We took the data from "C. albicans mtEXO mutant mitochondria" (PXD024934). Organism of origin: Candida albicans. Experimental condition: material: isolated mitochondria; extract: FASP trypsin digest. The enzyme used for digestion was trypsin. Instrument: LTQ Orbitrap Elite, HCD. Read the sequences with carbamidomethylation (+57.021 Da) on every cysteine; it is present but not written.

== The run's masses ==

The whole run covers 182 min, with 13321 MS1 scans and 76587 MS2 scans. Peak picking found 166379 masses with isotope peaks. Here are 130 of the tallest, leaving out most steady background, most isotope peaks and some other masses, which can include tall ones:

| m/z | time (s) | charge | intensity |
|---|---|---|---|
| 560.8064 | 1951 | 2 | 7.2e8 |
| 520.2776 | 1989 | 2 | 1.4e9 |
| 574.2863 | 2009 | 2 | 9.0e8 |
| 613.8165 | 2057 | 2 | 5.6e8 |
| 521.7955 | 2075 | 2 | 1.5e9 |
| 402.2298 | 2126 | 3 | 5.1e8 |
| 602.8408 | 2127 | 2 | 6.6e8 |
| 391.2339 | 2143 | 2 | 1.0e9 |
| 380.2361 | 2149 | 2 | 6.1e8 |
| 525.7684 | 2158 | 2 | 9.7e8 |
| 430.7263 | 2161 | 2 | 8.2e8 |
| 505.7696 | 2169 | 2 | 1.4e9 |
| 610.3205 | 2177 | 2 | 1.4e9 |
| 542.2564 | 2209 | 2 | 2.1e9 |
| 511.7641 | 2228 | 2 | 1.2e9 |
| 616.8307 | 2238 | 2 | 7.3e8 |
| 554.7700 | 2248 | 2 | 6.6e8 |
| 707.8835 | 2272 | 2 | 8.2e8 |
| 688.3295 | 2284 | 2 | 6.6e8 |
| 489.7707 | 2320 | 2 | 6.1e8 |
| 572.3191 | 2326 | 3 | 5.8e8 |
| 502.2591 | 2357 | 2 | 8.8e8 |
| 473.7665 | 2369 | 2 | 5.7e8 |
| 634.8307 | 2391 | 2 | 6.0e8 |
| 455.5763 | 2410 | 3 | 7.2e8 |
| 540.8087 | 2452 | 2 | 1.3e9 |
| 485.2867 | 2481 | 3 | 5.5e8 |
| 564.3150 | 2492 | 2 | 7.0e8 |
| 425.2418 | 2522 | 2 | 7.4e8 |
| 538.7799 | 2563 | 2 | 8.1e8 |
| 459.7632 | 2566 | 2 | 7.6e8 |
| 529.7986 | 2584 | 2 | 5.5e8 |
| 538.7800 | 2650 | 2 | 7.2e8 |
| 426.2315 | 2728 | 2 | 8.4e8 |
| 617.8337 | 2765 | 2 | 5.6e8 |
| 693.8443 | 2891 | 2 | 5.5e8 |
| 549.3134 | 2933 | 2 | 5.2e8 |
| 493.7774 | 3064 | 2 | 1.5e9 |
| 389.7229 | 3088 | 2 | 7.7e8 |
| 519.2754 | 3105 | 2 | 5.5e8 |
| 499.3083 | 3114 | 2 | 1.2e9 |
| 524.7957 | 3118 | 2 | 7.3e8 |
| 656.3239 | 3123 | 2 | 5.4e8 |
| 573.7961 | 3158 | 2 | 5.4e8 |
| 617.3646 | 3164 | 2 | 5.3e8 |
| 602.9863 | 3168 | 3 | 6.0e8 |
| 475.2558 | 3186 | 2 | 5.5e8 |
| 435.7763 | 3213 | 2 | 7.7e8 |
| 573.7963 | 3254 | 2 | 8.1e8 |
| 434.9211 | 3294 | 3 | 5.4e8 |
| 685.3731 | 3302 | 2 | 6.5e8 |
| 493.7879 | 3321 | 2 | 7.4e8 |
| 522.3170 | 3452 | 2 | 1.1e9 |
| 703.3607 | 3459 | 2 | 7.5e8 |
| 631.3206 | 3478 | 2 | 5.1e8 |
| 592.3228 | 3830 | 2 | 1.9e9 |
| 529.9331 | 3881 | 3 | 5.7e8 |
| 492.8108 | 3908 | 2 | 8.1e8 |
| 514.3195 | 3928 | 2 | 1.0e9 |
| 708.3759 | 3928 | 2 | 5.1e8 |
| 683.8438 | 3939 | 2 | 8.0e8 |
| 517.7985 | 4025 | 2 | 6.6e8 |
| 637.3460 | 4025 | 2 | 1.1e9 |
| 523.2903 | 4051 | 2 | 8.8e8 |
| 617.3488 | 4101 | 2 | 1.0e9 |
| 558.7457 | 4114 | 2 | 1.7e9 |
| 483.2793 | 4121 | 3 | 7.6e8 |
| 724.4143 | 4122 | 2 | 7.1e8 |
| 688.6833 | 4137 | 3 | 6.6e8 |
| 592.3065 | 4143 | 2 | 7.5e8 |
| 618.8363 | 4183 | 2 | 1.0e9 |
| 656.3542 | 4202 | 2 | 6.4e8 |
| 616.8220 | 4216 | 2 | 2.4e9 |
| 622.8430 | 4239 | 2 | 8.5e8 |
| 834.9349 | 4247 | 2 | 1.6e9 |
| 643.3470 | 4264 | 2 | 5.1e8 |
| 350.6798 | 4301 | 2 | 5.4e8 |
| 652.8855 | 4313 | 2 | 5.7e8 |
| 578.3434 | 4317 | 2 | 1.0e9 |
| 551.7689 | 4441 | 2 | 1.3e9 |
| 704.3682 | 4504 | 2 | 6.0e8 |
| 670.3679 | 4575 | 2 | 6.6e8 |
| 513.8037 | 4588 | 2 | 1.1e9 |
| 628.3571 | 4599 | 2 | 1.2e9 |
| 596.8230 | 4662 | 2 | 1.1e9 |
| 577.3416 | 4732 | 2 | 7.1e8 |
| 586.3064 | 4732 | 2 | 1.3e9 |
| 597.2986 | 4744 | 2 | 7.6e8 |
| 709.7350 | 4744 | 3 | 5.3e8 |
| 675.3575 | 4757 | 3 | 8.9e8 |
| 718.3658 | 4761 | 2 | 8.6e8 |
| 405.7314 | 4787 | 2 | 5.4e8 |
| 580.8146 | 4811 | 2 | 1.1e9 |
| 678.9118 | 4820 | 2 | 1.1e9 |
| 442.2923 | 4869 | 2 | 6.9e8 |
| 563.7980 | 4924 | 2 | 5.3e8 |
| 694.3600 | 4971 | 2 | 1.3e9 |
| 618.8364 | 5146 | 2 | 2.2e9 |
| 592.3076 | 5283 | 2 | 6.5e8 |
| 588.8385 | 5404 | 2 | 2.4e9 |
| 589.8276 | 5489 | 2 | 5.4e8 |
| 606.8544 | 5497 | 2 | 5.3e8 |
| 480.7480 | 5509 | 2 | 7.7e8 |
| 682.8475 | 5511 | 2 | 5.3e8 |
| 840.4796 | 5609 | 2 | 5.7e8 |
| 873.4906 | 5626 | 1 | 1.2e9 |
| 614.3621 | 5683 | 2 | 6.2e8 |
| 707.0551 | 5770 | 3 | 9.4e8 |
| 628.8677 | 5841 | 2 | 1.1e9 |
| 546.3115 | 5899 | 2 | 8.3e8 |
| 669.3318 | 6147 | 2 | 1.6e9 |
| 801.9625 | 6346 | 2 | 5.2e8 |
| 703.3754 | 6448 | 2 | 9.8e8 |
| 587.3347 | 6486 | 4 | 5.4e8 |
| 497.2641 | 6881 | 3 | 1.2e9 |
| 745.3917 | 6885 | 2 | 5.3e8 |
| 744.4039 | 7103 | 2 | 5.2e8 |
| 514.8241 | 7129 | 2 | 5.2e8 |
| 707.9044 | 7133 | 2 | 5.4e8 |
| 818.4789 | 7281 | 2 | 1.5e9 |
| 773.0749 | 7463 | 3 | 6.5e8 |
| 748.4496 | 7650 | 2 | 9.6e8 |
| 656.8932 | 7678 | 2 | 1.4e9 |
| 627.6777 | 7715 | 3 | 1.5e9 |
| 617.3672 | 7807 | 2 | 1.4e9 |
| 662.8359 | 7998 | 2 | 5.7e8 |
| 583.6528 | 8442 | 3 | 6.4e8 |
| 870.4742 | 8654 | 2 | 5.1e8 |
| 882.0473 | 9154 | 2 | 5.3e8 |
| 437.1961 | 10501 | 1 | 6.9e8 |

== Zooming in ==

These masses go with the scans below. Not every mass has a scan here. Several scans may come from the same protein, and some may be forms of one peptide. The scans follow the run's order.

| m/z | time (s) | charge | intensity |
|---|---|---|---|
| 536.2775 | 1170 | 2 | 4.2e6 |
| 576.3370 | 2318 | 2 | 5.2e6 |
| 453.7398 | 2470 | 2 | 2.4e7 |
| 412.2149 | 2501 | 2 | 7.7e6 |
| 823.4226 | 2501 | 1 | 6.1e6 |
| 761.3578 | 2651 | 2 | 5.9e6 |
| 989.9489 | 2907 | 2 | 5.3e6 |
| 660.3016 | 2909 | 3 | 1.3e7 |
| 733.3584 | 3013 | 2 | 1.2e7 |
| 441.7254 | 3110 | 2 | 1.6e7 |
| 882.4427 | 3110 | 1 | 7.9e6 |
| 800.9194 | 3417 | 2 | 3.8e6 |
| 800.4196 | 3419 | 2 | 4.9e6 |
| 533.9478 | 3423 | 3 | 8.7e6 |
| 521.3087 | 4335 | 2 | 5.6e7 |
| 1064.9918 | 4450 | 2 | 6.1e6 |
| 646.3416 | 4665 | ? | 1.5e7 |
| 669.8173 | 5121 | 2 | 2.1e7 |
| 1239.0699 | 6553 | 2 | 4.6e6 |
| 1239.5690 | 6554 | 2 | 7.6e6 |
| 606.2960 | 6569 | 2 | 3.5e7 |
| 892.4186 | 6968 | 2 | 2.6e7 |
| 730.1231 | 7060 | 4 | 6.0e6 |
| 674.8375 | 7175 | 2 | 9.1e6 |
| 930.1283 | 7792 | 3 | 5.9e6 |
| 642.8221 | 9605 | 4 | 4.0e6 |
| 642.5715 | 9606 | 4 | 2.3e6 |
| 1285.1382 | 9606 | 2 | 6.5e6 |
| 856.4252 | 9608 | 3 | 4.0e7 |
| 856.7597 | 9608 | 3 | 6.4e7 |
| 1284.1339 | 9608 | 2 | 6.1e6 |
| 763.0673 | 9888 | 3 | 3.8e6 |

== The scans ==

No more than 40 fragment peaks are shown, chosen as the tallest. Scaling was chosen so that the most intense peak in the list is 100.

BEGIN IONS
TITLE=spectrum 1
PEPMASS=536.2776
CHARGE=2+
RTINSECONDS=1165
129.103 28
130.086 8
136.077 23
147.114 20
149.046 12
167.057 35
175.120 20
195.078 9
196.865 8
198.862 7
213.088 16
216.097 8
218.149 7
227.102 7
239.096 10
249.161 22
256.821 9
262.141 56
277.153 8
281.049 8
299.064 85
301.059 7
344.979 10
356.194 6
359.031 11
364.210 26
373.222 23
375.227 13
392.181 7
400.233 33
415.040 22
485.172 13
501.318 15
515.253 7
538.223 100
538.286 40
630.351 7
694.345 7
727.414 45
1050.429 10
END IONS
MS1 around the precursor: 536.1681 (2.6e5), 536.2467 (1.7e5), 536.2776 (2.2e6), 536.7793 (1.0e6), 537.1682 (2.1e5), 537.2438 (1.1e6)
Best hit: [+42.0106]-STNPEKPTR - 99%
Protein: Hgt19p (HGT19, Q5A7L9)
Fragment annotation:
175.120 y1
373.222 y3
501.318 y4
727.414 y6
364.210 y6(2+)
356.194 y3-17
213.088 b2-18

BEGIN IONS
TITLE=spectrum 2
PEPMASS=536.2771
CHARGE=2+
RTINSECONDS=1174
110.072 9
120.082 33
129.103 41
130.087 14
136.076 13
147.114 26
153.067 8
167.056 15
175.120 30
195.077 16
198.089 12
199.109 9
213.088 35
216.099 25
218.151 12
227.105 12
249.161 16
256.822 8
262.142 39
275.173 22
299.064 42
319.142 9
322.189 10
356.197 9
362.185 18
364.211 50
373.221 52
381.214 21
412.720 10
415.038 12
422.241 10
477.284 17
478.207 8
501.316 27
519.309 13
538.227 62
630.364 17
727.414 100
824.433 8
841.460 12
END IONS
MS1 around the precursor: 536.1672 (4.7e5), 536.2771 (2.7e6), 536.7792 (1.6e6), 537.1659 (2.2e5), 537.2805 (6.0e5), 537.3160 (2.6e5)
The same precursor as scan 1 and at about the same time. The peaks in common include scan 1's y1, y3, y4, y6 and y6(2+).
Best hit: [+42.0106]-STNPEKPTR - 99%
Protein: Hgt19p (HGT19, Q5A7L9)
Fragment annotation:
175.120 y1
373.221 y3
501.316 y4
630.364 y5
727.414 y6
364.211 y6(2+)
841.460 y7
356.197 y3-17
824.433 y7-17
412.720 y7-17(2+)
213.088 b2-18

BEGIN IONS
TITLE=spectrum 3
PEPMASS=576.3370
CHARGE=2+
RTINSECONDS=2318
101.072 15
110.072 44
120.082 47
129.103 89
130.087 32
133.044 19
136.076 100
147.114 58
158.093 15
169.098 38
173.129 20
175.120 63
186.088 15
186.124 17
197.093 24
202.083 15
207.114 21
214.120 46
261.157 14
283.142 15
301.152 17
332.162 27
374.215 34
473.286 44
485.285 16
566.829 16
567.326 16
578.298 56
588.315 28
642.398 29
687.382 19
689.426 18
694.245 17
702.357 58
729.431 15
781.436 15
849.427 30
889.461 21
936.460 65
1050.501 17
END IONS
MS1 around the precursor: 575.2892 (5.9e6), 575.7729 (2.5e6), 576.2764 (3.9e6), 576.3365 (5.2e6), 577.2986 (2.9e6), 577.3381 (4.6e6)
Best hit: QGLYLEATKK at M+1 - 20%; or VNRTLFVSSK at M+1 - 15%
More than one peptide fits the precursor and some of the fragments.
Protein: Hgt19p (HGT19, Q5A7L9), if the peptide is right
Fragment annotation, assuming the first:
147.114 y1
689.426 y6
186.088 b2
129.103 y1-18
130.087 y1-17
101.072 a1
158.093 a2
566.829 precursor-18(2+)
136.076 immonium Y
567.326 precursor-18(2+) M+1

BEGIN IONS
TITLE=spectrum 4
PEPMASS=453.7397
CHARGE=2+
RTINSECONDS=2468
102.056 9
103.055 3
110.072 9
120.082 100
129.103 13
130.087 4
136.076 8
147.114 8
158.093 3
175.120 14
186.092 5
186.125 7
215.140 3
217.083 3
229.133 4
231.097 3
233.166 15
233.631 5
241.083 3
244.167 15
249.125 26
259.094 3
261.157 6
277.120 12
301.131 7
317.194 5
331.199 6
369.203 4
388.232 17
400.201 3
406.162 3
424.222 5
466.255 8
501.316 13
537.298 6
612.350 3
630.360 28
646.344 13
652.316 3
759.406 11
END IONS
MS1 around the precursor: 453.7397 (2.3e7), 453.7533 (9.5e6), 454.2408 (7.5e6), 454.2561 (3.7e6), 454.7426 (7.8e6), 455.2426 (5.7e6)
Best hit: FEEIAAAR - 99%
Protein: Hgt19p (HGT19, Q5A7L9)
Fragment annotation:
175.120 y1
317.194 y3
388.232 y4
501.316 y5
630.360 y6
759.406 y7
277.120 b2
406.162 b3
158.093 y1-17
229.133 y2-17
612.350 y6-18
249.125 a2
231.097 int(EE-28)
241.083 int(EE-18)
259.094 int(EE)
102.056 immonium E
120.082 immonium F

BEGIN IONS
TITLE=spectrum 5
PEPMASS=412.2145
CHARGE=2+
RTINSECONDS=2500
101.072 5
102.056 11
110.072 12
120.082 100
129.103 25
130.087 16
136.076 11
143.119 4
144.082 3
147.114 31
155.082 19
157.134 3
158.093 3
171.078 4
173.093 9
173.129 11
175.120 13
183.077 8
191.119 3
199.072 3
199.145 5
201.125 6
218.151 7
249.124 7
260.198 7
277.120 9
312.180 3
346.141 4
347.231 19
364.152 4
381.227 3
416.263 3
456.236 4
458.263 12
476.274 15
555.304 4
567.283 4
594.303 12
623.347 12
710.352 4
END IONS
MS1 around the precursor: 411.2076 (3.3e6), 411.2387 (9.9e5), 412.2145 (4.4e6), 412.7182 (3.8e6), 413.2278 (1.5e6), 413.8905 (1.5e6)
Best hit: EAFESLK - 95%
Protein: Hgt19p (HGT19, Q5A7L9)
Fragment annotation:
147.114 y1
260.198 y2
347.231 y3
476.274 y4
623.347 y5
129.103 y1-18
130.087 y1-17
458.263 y4-18
183.077 b2-18
102.056 a1
173.093 a2
173.129 int(SL-28)
201.125 int(SL)
249.124 int(FE-28)
277.120 int(FE)
346.141 int(FES-18)
364.152 int(FES)
120.082 immonium F

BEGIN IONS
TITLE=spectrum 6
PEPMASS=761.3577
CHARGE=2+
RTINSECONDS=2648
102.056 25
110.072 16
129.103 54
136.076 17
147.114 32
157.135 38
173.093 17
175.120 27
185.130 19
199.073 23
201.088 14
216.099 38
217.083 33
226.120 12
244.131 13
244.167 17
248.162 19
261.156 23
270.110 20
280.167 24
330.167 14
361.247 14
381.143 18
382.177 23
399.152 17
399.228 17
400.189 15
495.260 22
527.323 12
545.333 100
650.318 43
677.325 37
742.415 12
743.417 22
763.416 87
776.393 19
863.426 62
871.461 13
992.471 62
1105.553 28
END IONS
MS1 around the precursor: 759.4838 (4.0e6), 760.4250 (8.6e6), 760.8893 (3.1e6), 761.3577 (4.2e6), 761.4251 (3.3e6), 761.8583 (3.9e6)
Best hit: EASELESVNSTAER - 99%
Protein: Hgt19p (HGT19, Q5A7L9)
Fragment annotation:
175.120 y1
677.325 y6
776.393 y7
863.426 y8
992.471 y9
1105.553 y10
201.088 b2
270.110 b3-18
399.152 b4-18
102.056 a1
173.093 a2
330.167 int(SEL)

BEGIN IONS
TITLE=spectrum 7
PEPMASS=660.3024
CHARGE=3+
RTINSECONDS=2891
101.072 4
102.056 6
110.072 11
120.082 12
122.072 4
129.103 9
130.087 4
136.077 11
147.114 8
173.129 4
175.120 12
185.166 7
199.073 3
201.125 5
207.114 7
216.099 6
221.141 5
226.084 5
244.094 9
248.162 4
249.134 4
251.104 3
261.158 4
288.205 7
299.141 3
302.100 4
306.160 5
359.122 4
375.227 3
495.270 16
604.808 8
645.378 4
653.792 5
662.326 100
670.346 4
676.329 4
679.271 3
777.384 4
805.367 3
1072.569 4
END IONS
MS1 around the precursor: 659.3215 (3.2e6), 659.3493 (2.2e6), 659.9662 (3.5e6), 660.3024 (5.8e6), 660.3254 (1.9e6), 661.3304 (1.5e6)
Best hit: NEDLFENSSSSSSVPHNK at M+1 - 90%
Protein: Hgt19p (HGT19, Q5A7L9)
Fragment annotation:
147.114 y1
261.158 y2
495.270 y4
244.094 b2
359.122 b3
129.103 y1-18
130.087 y1-17
226.084 b2-18
216.099 a2
102.056 immonium E
110.072 immonium H
120.082 immonium F

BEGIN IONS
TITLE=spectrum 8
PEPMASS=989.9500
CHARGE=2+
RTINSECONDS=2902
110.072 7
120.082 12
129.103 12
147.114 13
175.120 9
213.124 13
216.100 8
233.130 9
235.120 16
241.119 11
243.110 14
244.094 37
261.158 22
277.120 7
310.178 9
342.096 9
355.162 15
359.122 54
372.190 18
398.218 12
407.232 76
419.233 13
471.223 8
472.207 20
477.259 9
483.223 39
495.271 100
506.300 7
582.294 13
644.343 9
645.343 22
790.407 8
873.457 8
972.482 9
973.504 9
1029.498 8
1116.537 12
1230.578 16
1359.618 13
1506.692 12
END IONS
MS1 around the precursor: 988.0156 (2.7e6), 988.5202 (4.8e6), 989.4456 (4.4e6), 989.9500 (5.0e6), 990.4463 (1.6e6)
Best hit: NEDLFENSSSSSSVPHNK at M+1 - 99%
Protein: Hgt19p (HGT19, Q5A7L9)
Fragment annotation:
147.114 y1
261.158 y2
398.218 y3
495.271 y4
1029.498 y10
1116.537 y11
1230.578 y12
1359.618 y13
1506.692 y14
244.094 b2
359.122 b3
472.207 b4
129.103 y1-18
477.259 y4-18
342.096 b3-17
216.100 a2
235.120 int(PH)
277.120 int(FE)
110.072 immonium H
120.082 immonium F

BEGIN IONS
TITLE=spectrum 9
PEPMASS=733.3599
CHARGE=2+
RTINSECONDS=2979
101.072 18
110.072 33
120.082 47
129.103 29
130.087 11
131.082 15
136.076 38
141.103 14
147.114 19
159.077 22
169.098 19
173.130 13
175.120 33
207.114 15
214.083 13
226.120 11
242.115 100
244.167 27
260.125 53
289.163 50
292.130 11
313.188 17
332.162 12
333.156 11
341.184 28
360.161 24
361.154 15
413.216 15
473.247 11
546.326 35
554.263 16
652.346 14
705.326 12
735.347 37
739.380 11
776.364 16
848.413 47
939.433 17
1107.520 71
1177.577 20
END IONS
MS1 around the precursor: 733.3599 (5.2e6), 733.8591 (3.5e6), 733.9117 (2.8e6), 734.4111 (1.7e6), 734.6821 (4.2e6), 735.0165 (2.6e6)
Best hit: SATVPAYAAECTPK - 99%
Protein: Hgt19p (HGT19, Q5A7L9)
Fragment annotation:
147.114 y1
244.167 y2
705.326 y6
776.364 y7
939.433 y8
1107.520 y10
554.263 y10(2+)
159.077 b2
260.125 b3
129.103 y1-18
130.087 y1-17
242.115 b3-18
341.184 b4-18
131.082 a2
141.103 int(PA-28)
169.098 int(PA)
332.162 int(PAY)
136.076 immonium Y

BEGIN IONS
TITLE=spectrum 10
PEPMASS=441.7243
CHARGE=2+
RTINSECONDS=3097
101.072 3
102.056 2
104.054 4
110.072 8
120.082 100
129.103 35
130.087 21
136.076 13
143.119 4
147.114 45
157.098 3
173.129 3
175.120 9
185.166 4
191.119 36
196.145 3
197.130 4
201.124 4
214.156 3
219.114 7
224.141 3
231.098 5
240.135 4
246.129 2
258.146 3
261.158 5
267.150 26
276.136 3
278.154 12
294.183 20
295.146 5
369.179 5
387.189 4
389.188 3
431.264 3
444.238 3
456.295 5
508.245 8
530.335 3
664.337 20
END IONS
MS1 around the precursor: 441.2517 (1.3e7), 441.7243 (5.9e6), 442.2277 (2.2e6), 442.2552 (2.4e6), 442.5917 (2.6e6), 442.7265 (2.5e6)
Best hit: AFGVTEMK - 99%
Protein: Hgt19p (HGT19, Q5A7L9)
Fragment annotation:
147.114 y1
278.154 y2
508.245 y4
664.337 y6
219.114 b2
276.136 b3
129.103 y1-18
130.087 y1-17
389.188 y3-18
191.119 a2
157.098 int(GV)
173.129 int(VT-28)
201.124 int(VT)
231.098 int(TE)
240.135 int(GVT-18)
258.146 int(GVT)
387.189 int(GVTE)
102.056 immonium E
104.054 immonium M
120.082 immonium F

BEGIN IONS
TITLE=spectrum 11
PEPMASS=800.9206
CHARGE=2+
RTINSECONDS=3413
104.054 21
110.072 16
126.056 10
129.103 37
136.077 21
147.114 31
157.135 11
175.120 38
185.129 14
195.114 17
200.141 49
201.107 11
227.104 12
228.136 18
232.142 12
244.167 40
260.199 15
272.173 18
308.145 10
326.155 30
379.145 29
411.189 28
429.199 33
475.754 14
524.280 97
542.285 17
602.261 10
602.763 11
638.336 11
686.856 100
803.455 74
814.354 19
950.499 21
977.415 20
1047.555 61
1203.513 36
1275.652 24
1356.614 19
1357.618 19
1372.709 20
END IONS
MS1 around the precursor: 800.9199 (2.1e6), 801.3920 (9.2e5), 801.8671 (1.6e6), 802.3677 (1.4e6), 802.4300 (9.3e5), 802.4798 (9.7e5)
Best hit: NIPPMPPLYHHQR at M+1 - 85%
Protein: Hgt19p (HGT19, Q5A7L9)
Fragment annotation:
175.120 y1
950.499 y7
475.754 y7(2+)
1047.555 y8
524.280 y8(2+)
1275.652 y10
1372.709 y11
686.856 y11(2+)
228.136 b2
200.141 a2
195.114 int(PP)
326.155 int(PPM)
104.054 immonium M
110.072 immonium H
136.077 immonium Y

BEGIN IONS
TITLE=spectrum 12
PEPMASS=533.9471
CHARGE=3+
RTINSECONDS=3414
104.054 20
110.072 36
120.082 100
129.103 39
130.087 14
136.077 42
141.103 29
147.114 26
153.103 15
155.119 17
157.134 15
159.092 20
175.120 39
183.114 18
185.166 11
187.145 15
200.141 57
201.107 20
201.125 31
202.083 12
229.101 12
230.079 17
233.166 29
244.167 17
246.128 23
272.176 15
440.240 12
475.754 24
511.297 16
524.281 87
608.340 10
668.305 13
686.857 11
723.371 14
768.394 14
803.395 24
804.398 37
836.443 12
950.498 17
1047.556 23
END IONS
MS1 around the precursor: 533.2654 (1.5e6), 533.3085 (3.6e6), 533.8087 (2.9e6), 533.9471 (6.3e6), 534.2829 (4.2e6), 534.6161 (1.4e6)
Best hit: NIPPMPPLYHHQR - 90%
Protein: Hgt19p (HGT19, Q5A7L9)
Fragment annotation:
175.120 y1
440.240 y3
950.498 y7
475.754 y7(2+)
1047.556 y8
524.281 y8(2+)
686.857 y11(2+)
200.141 a2
104.054 immonium M
110.072 immonium H
136.077 immonium Y

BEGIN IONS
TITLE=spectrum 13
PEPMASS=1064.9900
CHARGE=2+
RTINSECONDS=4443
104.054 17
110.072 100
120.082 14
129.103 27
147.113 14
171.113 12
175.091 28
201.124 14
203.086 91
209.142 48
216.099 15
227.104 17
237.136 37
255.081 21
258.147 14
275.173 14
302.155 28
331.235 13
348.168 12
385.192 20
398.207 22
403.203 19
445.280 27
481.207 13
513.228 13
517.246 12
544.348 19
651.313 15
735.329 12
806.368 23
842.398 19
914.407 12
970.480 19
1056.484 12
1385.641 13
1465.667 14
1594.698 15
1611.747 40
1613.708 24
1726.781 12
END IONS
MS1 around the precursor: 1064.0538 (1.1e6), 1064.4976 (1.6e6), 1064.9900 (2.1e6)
Best hit: MAVTNPEWNDKTEVDHIE at M+1 - 90%; or MAVTN[+0.9840]PEWNDKTEVDHIE - 10%
Deamidation and a 13C precursor both add about 1 Da.
Protein: Hgt19p (HGT19, Q5A7L9)
Fragment annotation, assuming the first:
398.207 y3
513.228 y4
842.398 y7
970.480 y8
1385.641 y11
1611.747 y13
806.368 y13(2+)
203.086 b2
302.155 b3
403.203 b4
517.246 b5
1594.698 y13-17
385.192 b4-18
175.091 a2
171.113 int(AV)
201.124 int(VT)
216.099 int(TN)
227.104 int(PE)
481.207 int(EVDH)
104.054 immonium M
110.072 immonium H

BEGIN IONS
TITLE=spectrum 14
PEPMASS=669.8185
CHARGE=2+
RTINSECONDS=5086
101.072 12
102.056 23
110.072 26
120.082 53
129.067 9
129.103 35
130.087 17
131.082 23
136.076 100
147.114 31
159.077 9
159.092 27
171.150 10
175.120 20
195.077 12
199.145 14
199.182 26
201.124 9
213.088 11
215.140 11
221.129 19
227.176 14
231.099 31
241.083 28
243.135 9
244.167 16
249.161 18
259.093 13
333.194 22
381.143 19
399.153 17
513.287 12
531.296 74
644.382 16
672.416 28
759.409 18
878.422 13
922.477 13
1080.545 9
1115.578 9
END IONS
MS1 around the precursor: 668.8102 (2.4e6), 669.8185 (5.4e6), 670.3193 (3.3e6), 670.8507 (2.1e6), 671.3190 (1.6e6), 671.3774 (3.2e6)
Best hit: EEGTYDIPTWK - 99%
Protein: Hgt19p (HGT19, Q5A7L9)
Fragment annotation:
147.114 y1
333.194 y2
531.296 y4
644.382 y5
759.409 y6
922.477 y7
1080.545 y9
259.093 b2
129.103 y1-18
130.087 y1-17
513.287 y4-18
241.083 b2-18
399.153 b4-18
102.056 a1
231.099 a2
131.082 int(GT-28)
159.077 int(GT)
136.076 immonium Y
159.092 immonium W

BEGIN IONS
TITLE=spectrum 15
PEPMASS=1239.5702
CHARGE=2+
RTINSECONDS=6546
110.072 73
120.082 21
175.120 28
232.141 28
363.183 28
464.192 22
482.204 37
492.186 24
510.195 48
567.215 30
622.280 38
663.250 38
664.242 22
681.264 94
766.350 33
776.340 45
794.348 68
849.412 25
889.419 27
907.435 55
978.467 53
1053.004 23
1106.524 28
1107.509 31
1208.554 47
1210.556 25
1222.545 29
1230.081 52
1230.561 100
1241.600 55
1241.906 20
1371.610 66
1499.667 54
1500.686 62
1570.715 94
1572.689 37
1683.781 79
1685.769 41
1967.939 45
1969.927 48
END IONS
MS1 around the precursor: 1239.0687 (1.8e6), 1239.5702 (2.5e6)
Best hit: EGGEHGNILAQYTEEQVMQMGR at M+1 - 99%
Protein: Hgt19p (HGT19, Q5A7L9)
Fragment annotation:
175.120 y1
232.141 y2
363.183 y3
622.280 y5
849.412 y7
1107.509 y9
1208.554 y10
1371.610 y11
1570.715 y13
1683.781 y14
1967.939 y17
1053.004 y18(2+)
510.195 b5
567.215 b6
681.264 b7
794.348 b8
907.435 b9
978.467 b10
1106.524 b11
1499.667 b14
492.186 b5-18
663.250 b7-18
664.242 b7-17
776.340 b8-18
889.419 b9-18
482.204 a5
766.350 a8
1230.081 precursor-18(2+)
1230.561 precursor-17(2+)
110.072 immonium H

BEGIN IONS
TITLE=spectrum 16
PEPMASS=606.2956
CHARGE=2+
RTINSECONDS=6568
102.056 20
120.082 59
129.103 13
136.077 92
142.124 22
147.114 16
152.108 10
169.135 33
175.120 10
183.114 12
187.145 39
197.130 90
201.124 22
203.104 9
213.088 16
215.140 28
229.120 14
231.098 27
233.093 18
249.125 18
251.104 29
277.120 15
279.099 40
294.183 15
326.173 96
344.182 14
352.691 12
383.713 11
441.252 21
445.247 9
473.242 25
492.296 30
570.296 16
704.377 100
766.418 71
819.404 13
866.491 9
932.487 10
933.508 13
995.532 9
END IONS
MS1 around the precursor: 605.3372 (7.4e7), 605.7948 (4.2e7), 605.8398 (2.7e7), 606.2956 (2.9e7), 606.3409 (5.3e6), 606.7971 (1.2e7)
Best hit: YDLDPDLFGR at M+1 - 99%
Protein: Hgt19p (HGT19, Q5A7L9)
Fragment annotation:
175.120 y1
492.296 y4
704.377 y6
352.691 y6(2+)
819.404 y7
932.487 y8
279.099 b2
344.182 y6-17(2+)
251.104 a2
326.173 int(LDP)
473.242 int(PDLF)
120.082 immonium F
136.077 immonium Y

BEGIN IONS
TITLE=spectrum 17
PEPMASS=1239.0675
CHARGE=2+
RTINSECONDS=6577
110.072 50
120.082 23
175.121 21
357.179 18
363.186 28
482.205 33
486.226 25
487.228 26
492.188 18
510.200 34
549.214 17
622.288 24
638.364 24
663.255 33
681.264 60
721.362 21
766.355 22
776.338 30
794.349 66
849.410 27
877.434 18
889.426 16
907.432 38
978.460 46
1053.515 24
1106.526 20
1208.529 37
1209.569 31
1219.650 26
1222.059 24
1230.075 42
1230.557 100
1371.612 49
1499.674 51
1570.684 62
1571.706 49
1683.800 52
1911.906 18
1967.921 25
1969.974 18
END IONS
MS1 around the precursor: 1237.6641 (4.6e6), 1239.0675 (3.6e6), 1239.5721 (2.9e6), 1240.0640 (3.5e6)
Best hit: EGGEHGNILAQYTEEQVMQMGR - 99%
Protein: Hgt19p (HGT19, Q5A7L9)
Fragment annotation:
175.121 y1
363.186 y3
622.288 y5
721.362 y6
849.410 y7
1208.529 y10
1371.612 y11
1570.684 y13
1683.800 y14
1967.921 y17
510.200 b5
681.264 b7
794.349 b8
907.432 b9
978.460 b10
1106.526 b11
1499.674 b14
492.188 b5-18
549.214 b6-18
663.255 b7-18
776.338 b8-18
889.426 b9-18
482.205 a5
766.355 a8
1230.075 precursor-18(2+)
1230.557 precursor-17(2+)
357.179 int(EQV)
486.226 int(EEQV)
110.072 immonium H

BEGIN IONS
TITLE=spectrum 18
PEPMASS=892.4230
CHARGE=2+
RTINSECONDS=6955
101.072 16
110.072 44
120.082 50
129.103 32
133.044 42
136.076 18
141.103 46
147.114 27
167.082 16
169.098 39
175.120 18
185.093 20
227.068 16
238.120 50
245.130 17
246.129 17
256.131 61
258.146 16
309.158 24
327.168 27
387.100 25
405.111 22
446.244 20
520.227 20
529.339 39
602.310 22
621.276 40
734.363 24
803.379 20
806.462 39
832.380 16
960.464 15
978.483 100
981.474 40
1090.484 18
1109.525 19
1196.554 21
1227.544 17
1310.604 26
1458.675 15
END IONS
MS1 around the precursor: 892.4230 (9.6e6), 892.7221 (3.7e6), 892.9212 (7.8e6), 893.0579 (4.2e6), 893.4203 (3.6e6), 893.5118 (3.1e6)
Best hit: APSAFNSMPFLTDEEK - 99%
Protein: Hgt19p (HGT19, Q5A7L9)
Fragment annotation:
147.114 y1
520.227 y4
621.276 y5
734.363 y6
978.483 y8
1109.525 y9
1196.554 y10
1310.604 y11
169.098 b2
256.131 b3
327.168 b4
129.103 y1-18
258.146 y2-18
960.464 y8-18
238.120 b3-18
309.158 b4-18
141.103 a2
167.082 int(PS-18)
185.093 int(PS)
245.130 int(PF)
120.082 immonium F
Another precursor seems to contribute: EDCIEEFFHLQHCVNDCVAPR (3+, m/z 892.39): y1 175.120, b3 405.111, y5 602.310, y9 1090.484, y10 1227.544

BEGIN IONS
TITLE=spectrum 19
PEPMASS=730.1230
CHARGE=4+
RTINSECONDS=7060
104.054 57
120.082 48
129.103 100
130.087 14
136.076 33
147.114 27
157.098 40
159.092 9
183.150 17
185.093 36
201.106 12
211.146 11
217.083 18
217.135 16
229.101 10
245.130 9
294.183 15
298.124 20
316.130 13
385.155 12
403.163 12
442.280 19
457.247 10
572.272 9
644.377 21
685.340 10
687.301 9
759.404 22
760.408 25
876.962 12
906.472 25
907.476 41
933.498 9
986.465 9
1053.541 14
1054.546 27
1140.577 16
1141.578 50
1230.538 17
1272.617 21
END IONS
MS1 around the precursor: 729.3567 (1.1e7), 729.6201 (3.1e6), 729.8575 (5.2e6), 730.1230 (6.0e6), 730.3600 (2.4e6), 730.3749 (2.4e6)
Best hit: APSAFNSMPFLTDEEKQGLYLEATKK at M+2 - 60%
Protein: Hgt19p (HGT19, Q5A7L9), if the peptide is right
Fragment annotation:
147.114 y1
876.962 y15(2+)
933.498 y16(2+)
129.103 y1-18
130.087 y1-17
760.408 y13-17(2+)
298.124 int(SMP-18)
316.130 int(SMP)
104.054 immonium M
120.082 immonium F
136.076 immonium Y

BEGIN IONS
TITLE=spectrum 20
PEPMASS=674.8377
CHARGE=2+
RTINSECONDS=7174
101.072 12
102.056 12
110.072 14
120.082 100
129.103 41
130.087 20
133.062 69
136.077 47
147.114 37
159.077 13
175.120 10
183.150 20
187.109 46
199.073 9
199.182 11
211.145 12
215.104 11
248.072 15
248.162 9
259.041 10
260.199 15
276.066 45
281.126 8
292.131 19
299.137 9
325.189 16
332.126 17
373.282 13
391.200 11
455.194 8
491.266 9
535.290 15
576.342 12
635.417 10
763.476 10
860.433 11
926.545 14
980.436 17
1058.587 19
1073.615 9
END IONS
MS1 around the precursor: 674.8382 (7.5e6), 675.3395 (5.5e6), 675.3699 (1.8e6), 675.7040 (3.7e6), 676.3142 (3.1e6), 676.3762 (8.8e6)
Best hit: DCFYQYVLLK - 99%
Protein: Hgt19p (HGT19, Q5A7L9)
Fragment annotation:
147.114 y1
260.199 y2
373.282 y3
635.417 y5
763.476 y6
926.545 y7
1073.615 y8
276.066 b2
129.103 y1-18
130.087 y1-17
248.072 a2
292.131 int(YQ)
391.200 int(QYV)
455.194 int(YQY)
101.072 immonium Q
120.082 immonium F
136.077 immonium Y

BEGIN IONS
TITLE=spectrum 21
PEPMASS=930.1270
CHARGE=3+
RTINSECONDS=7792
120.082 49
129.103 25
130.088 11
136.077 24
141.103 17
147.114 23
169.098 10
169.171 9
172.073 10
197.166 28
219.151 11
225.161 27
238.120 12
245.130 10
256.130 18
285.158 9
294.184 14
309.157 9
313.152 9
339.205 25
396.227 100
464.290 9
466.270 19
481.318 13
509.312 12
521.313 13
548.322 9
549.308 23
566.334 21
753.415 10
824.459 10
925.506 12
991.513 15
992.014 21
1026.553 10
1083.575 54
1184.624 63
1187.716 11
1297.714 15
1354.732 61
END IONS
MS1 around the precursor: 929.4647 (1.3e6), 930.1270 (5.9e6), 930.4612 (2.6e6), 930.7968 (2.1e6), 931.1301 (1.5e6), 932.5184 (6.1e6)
Best hit: APSAFNSMPFLTDEEKQGLYLEATK at M+1 - 55%
Protein: Hgt19p (HGT19, Q5A7L9), if the peptide is right
Fragment annotation:
147.114 y1
991.513 y17(2+)
169.098 b2
256.130 b3
129.103 y1-18
130.088 y1-17
238.120 b3-18
309.157 b4-18
141.103 a2
120.082 immonium F
136.077 immonium Y
992.014 y17(2+) M+1

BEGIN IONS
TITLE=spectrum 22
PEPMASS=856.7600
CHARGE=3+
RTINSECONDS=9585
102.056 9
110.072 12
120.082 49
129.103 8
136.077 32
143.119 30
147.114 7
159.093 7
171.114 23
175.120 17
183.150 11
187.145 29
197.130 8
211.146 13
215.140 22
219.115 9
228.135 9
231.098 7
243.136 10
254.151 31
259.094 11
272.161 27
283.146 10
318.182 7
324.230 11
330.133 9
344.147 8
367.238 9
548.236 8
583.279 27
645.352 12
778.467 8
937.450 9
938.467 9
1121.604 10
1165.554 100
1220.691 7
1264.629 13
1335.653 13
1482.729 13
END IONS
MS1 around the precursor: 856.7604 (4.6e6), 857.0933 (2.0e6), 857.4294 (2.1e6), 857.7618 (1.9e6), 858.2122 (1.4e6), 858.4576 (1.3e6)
Best hit: GLTLEELDDVFAVPMYEHAVYR at M+1 - 90%
Protein: Hgt19p (HGT19, Q5A7L9)
Fragment annotation:
175.120 y1
645.352 y5
937.450 y7
1165.554 y9
583.279 y9(2+)
1264.629 y10
1335.653 y11
1482.729 y12
171.114 b2
272.161 b3
254.151 b3-18
367.238 b4-18
143.119 a2
187.145 int(LT-28)
197.130 int(VP)
215.140 int(LT)
219.115 int(FA)
231.098 int(EE-28)
243.136 int(LE)
259.094 int(EE)
318.182 int(VFA)
330.133 int(DDV)
344.147 int(LDD)
102.056 immonium E
110.072 immonium H
120.082 immonium F
136.077 immonium Y

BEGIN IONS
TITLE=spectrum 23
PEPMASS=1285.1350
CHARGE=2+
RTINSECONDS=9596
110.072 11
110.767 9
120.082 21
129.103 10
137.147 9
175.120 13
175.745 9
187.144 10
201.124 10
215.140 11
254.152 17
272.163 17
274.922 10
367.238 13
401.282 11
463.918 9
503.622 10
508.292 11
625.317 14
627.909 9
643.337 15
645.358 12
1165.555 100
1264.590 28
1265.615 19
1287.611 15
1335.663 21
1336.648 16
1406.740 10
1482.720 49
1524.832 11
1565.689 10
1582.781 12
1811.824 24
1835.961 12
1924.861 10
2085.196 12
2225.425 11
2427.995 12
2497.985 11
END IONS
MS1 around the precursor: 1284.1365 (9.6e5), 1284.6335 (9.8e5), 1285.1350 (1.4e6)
Best hit: GLTLEELDDVFAVPMYEHAVYR at M+2 - 90%
Protein: Hgt19p (HGT19, Q5A7L9)
Fragment annotation:
175.120 y1
508.292 y4
645.358 y5
1165.555 y9
1335.663 y11
1482.720 y12
1811.824 y15
272.163 b3
643.337 b6
254.152 b3-18
367.238 b4-18
625.317 b6-18
187.144 int(LT-28)
215.140 int(LT)
110.072 immonium H
120.082 immonium F

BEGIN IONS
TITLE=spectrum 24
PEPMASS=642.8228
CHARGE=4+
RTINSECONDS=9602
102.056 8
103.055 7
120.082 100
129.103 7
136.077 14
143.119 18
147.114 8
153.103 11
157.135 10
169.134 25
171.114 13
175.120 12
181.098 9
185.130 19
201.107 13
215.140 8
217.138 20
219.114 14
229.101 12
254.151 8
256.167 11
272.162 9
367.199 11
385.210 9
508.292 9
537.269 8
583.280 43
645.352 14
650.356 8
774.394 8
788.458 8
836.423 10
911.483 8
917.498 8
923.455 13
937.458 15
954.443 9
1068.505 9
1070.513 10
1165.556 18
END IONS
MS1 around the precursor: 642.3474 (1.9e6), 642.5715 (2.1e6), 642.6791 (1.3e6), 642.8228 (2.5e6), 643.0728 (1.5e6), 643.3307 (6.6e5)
Best hit: GLTLEELDDVFAVPMYEHAVYR at M+1 - 90%
Protein: Hgt19p (HGT19, Q5A7L9)
Fragment annotation:
175.120 y1
508.292 y4
645.352 y5
774.394 y6
937.458 y7
1068.505 y8
1165.556 y9
583.280 y9(2+)
171.114 b2
272.162 b3
153.103 b2-18
254.151 b3-18
143.119 a2
201.107 int(PM-28)
215.140 int(LT)
219.114 int(FA)
229.101 int(PM)
102.056 immonium E
120.082 immonium F
136.077 immonium Y

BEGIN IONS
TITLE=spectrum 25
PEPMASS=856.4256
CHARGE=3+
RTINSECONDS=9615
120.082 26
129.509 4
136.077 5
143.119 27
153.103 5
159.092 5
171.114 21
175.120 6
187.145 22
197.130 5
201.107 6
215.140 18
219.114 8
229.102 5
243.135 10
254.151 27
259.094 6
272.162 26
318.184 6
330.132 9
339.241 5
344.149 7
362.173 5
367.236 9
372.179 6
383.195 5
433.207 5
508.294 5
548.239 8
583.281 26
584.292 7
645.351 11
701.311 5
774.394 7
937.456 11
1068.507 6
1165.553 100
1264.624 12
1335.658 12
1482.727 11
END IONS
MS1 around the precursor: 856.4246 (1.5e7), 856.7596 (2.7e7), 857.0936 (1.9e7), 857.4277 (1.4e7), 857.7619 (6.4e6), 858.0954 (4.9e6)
Best hit: GLTLEELDDVFAVPMYEHAVYR - 99%
Protein: Hgt19p (HGT19, Q5A7L9)
Fragment annotation:
175.120 y1
508.294 y4
645.351 y5
774.394 y6
937.456 y7
1068.507 y8
1165.553 y9
583.281 y9(2+)
1264.624 y10
1335.658 y11
1482.727 y12
171.114 b2
272.162 b3
153.103 b2-18
254.151 b3-18
367.236 b4-18
143.119 a2
187.145 int(LT-28)
197.130 int(VP)
201.107 int(PM-28)
215.140 int(LT)
219.114 int(FA)
229.102 int(PM)
243.135 int(LE)
259.094 int(EE)
318.184 int(VFA)
330.132 int(DDV)
344.149 int(LDD)
362.173 int(DVF)
372.179 int(LEE)
120.082 immonium F
136.077 immonium Y

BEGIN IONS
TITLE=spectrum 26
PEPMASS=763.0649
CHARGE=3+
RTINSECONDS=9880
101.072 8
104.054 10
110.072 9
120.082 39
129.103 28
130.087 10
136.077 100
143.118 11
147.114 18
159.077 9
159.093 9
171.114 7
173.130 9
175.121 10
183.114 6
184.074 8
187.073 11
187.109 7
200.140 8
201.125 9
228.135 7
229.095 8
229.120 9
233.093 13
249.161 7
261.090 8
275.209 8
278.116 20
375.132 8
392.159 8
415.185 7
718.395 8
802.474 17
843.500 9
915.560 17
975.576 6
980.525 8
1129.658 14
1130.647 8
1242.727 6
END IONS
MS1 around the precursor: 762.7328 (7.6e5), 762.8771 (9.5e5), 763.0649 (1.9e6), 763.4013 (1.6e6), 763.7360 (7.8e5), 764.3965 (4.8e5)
Best hit: YNNMLYSSAIDVLADDILKK at M+1 - 90%
Protein: Eukaryotic translation initiation factor 3 subunit H (CAALFM_C307420WA, Q5ADU3)
Fragment annotation:
147.114 y1
275.209 y2
802.474 y7
915.560 y8
1129.658 y10
1242.727 y11
278.116 b2
392.159 b3
129.103 y1-18
130.087 y1-17
261.090 b2-17
375.132 b3-17
159.077 int(SA)
187.073 int(AD)
201.125 int(ID-28)
229.095 int(NN)
229.120 int(ID)
415.185 int(LADD)
104.054 immonium M
136.077 immonium Y

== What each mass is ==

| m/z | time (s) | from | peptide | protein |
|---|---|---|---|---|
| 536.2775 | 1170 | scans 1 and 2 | [+42.0106]-STNPEKPTR | HGT19 |
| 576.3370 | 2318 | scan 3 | QGLYLEATKK at M+1 (only a guess) | HGT19, if the peptide is right |
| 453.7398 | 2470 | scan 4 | FEEIAAAR | HGT19 |
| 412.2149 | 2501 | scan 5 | EAFESLK | HGT19 |
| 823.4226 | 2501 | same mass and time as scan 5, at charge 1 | EAFESLK | HGT19 |
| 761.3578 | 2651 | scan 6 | EASELESVNSTAER | HGT19 |
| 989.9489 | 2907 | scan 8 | NEDLFENSSSSSSVPHNK at M+1 | HGT19 |
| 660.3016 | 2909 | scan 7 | NEDLFENSSSSSSVPHNK at M+1 | HGT19 |
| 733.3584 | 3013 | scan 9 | SATVPAYAAECTPK | HGT19 |
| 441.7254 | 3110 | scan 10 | AFGVTEMK | HGT19 |
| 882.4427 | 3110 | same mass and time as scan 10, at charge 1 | AFGVTEMK | HGT19 |
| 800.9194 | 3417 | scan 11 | NIPPMPPLYHHQR at M+1 | HGT19 |
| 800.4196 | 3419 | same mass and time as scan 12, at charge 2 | NIPPMPPLYHHQR | HGT19 |
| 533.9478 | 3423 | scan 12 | NIPPMPPLYHHQR | HGT19 |
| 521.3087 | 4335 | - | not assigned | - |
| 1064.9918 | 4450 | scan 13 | MAVTNPEWNDKTEVDHIE at M+1 | HGT19 |
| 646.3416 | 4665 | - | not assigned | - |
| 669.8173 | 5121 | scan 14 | EEGTYDIPTWK | HGT19 |
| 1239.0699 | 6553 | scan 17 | EGGEHGNILAQYTEEQVMQMGR | HGT19 |
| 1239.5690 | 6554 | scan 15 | EGGEHGNILAQYTEEQVMQMGR at M+1 | HGT19 |
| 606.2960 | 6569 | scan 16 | YDLDPDLFGR at M+1 | HGT19 |
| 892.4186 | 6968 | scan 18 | APSAFNSMPFLTDEEK | HGT19 |
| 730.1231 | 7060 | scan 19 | APSAFNSMPFLTDEEKQGLYLEATKK at M+2 (uncertain) | HGT19, if the peptide is right |
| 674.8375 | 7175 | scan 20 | DCFYQYVLLK | HGT19 |
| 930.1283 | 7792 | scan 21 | APSAFNSMPFLTDEEKQGLYLEATK at M+1 (uncertain) | HGT19, if the peptide is right |
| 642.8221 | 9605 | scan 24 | GLTLEELDDVFAVPMYEHAVYR at M+1 | HGT19 |
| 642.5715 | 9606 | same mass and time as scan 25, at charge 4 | GLTLEELDDVFAVPMYEHAVYR | HGT19 |
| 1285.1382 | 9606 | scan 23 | GLTLEELDDVFAVPMYEHAVYR at M+2 | HGT19 |
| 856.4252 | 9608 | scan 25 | GLTLEELDDVFAVPMYEHAVYR | HGT19 |
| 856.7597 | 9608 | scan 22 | GLTLEELDDVFAVPMYEHAVYR at M+1 | HGT19 |
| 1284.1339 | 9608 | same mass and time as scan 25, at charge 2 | GLTLEELDDVFAVPMYEHAVYR | HGT19 |
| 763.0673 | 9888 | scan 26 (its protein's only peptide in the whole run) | YNNMLYSSAIDVLADDILKK at M+1 | Eukaryotic translation initiation factor 3 subunit H (Q5ADU3) (rests on one peptide) |

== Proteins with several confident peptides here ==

- Scans 1, 2, 4, 5, 6, 7, 8, 9, 10, 11, 12, 13, 14, 15, 16, 17, 18, 20, 22, 23, 24 and 25: 15 peptides of Hgt19p (HGT19, Q5A7L9). These scans cover residues 2-64, 70-79, 86-101, 149-156, 232-245, 323-329, 333-361, 563-584 and 600-630 of its 630 residues. Scans 3, 19 and 21 may belong here too.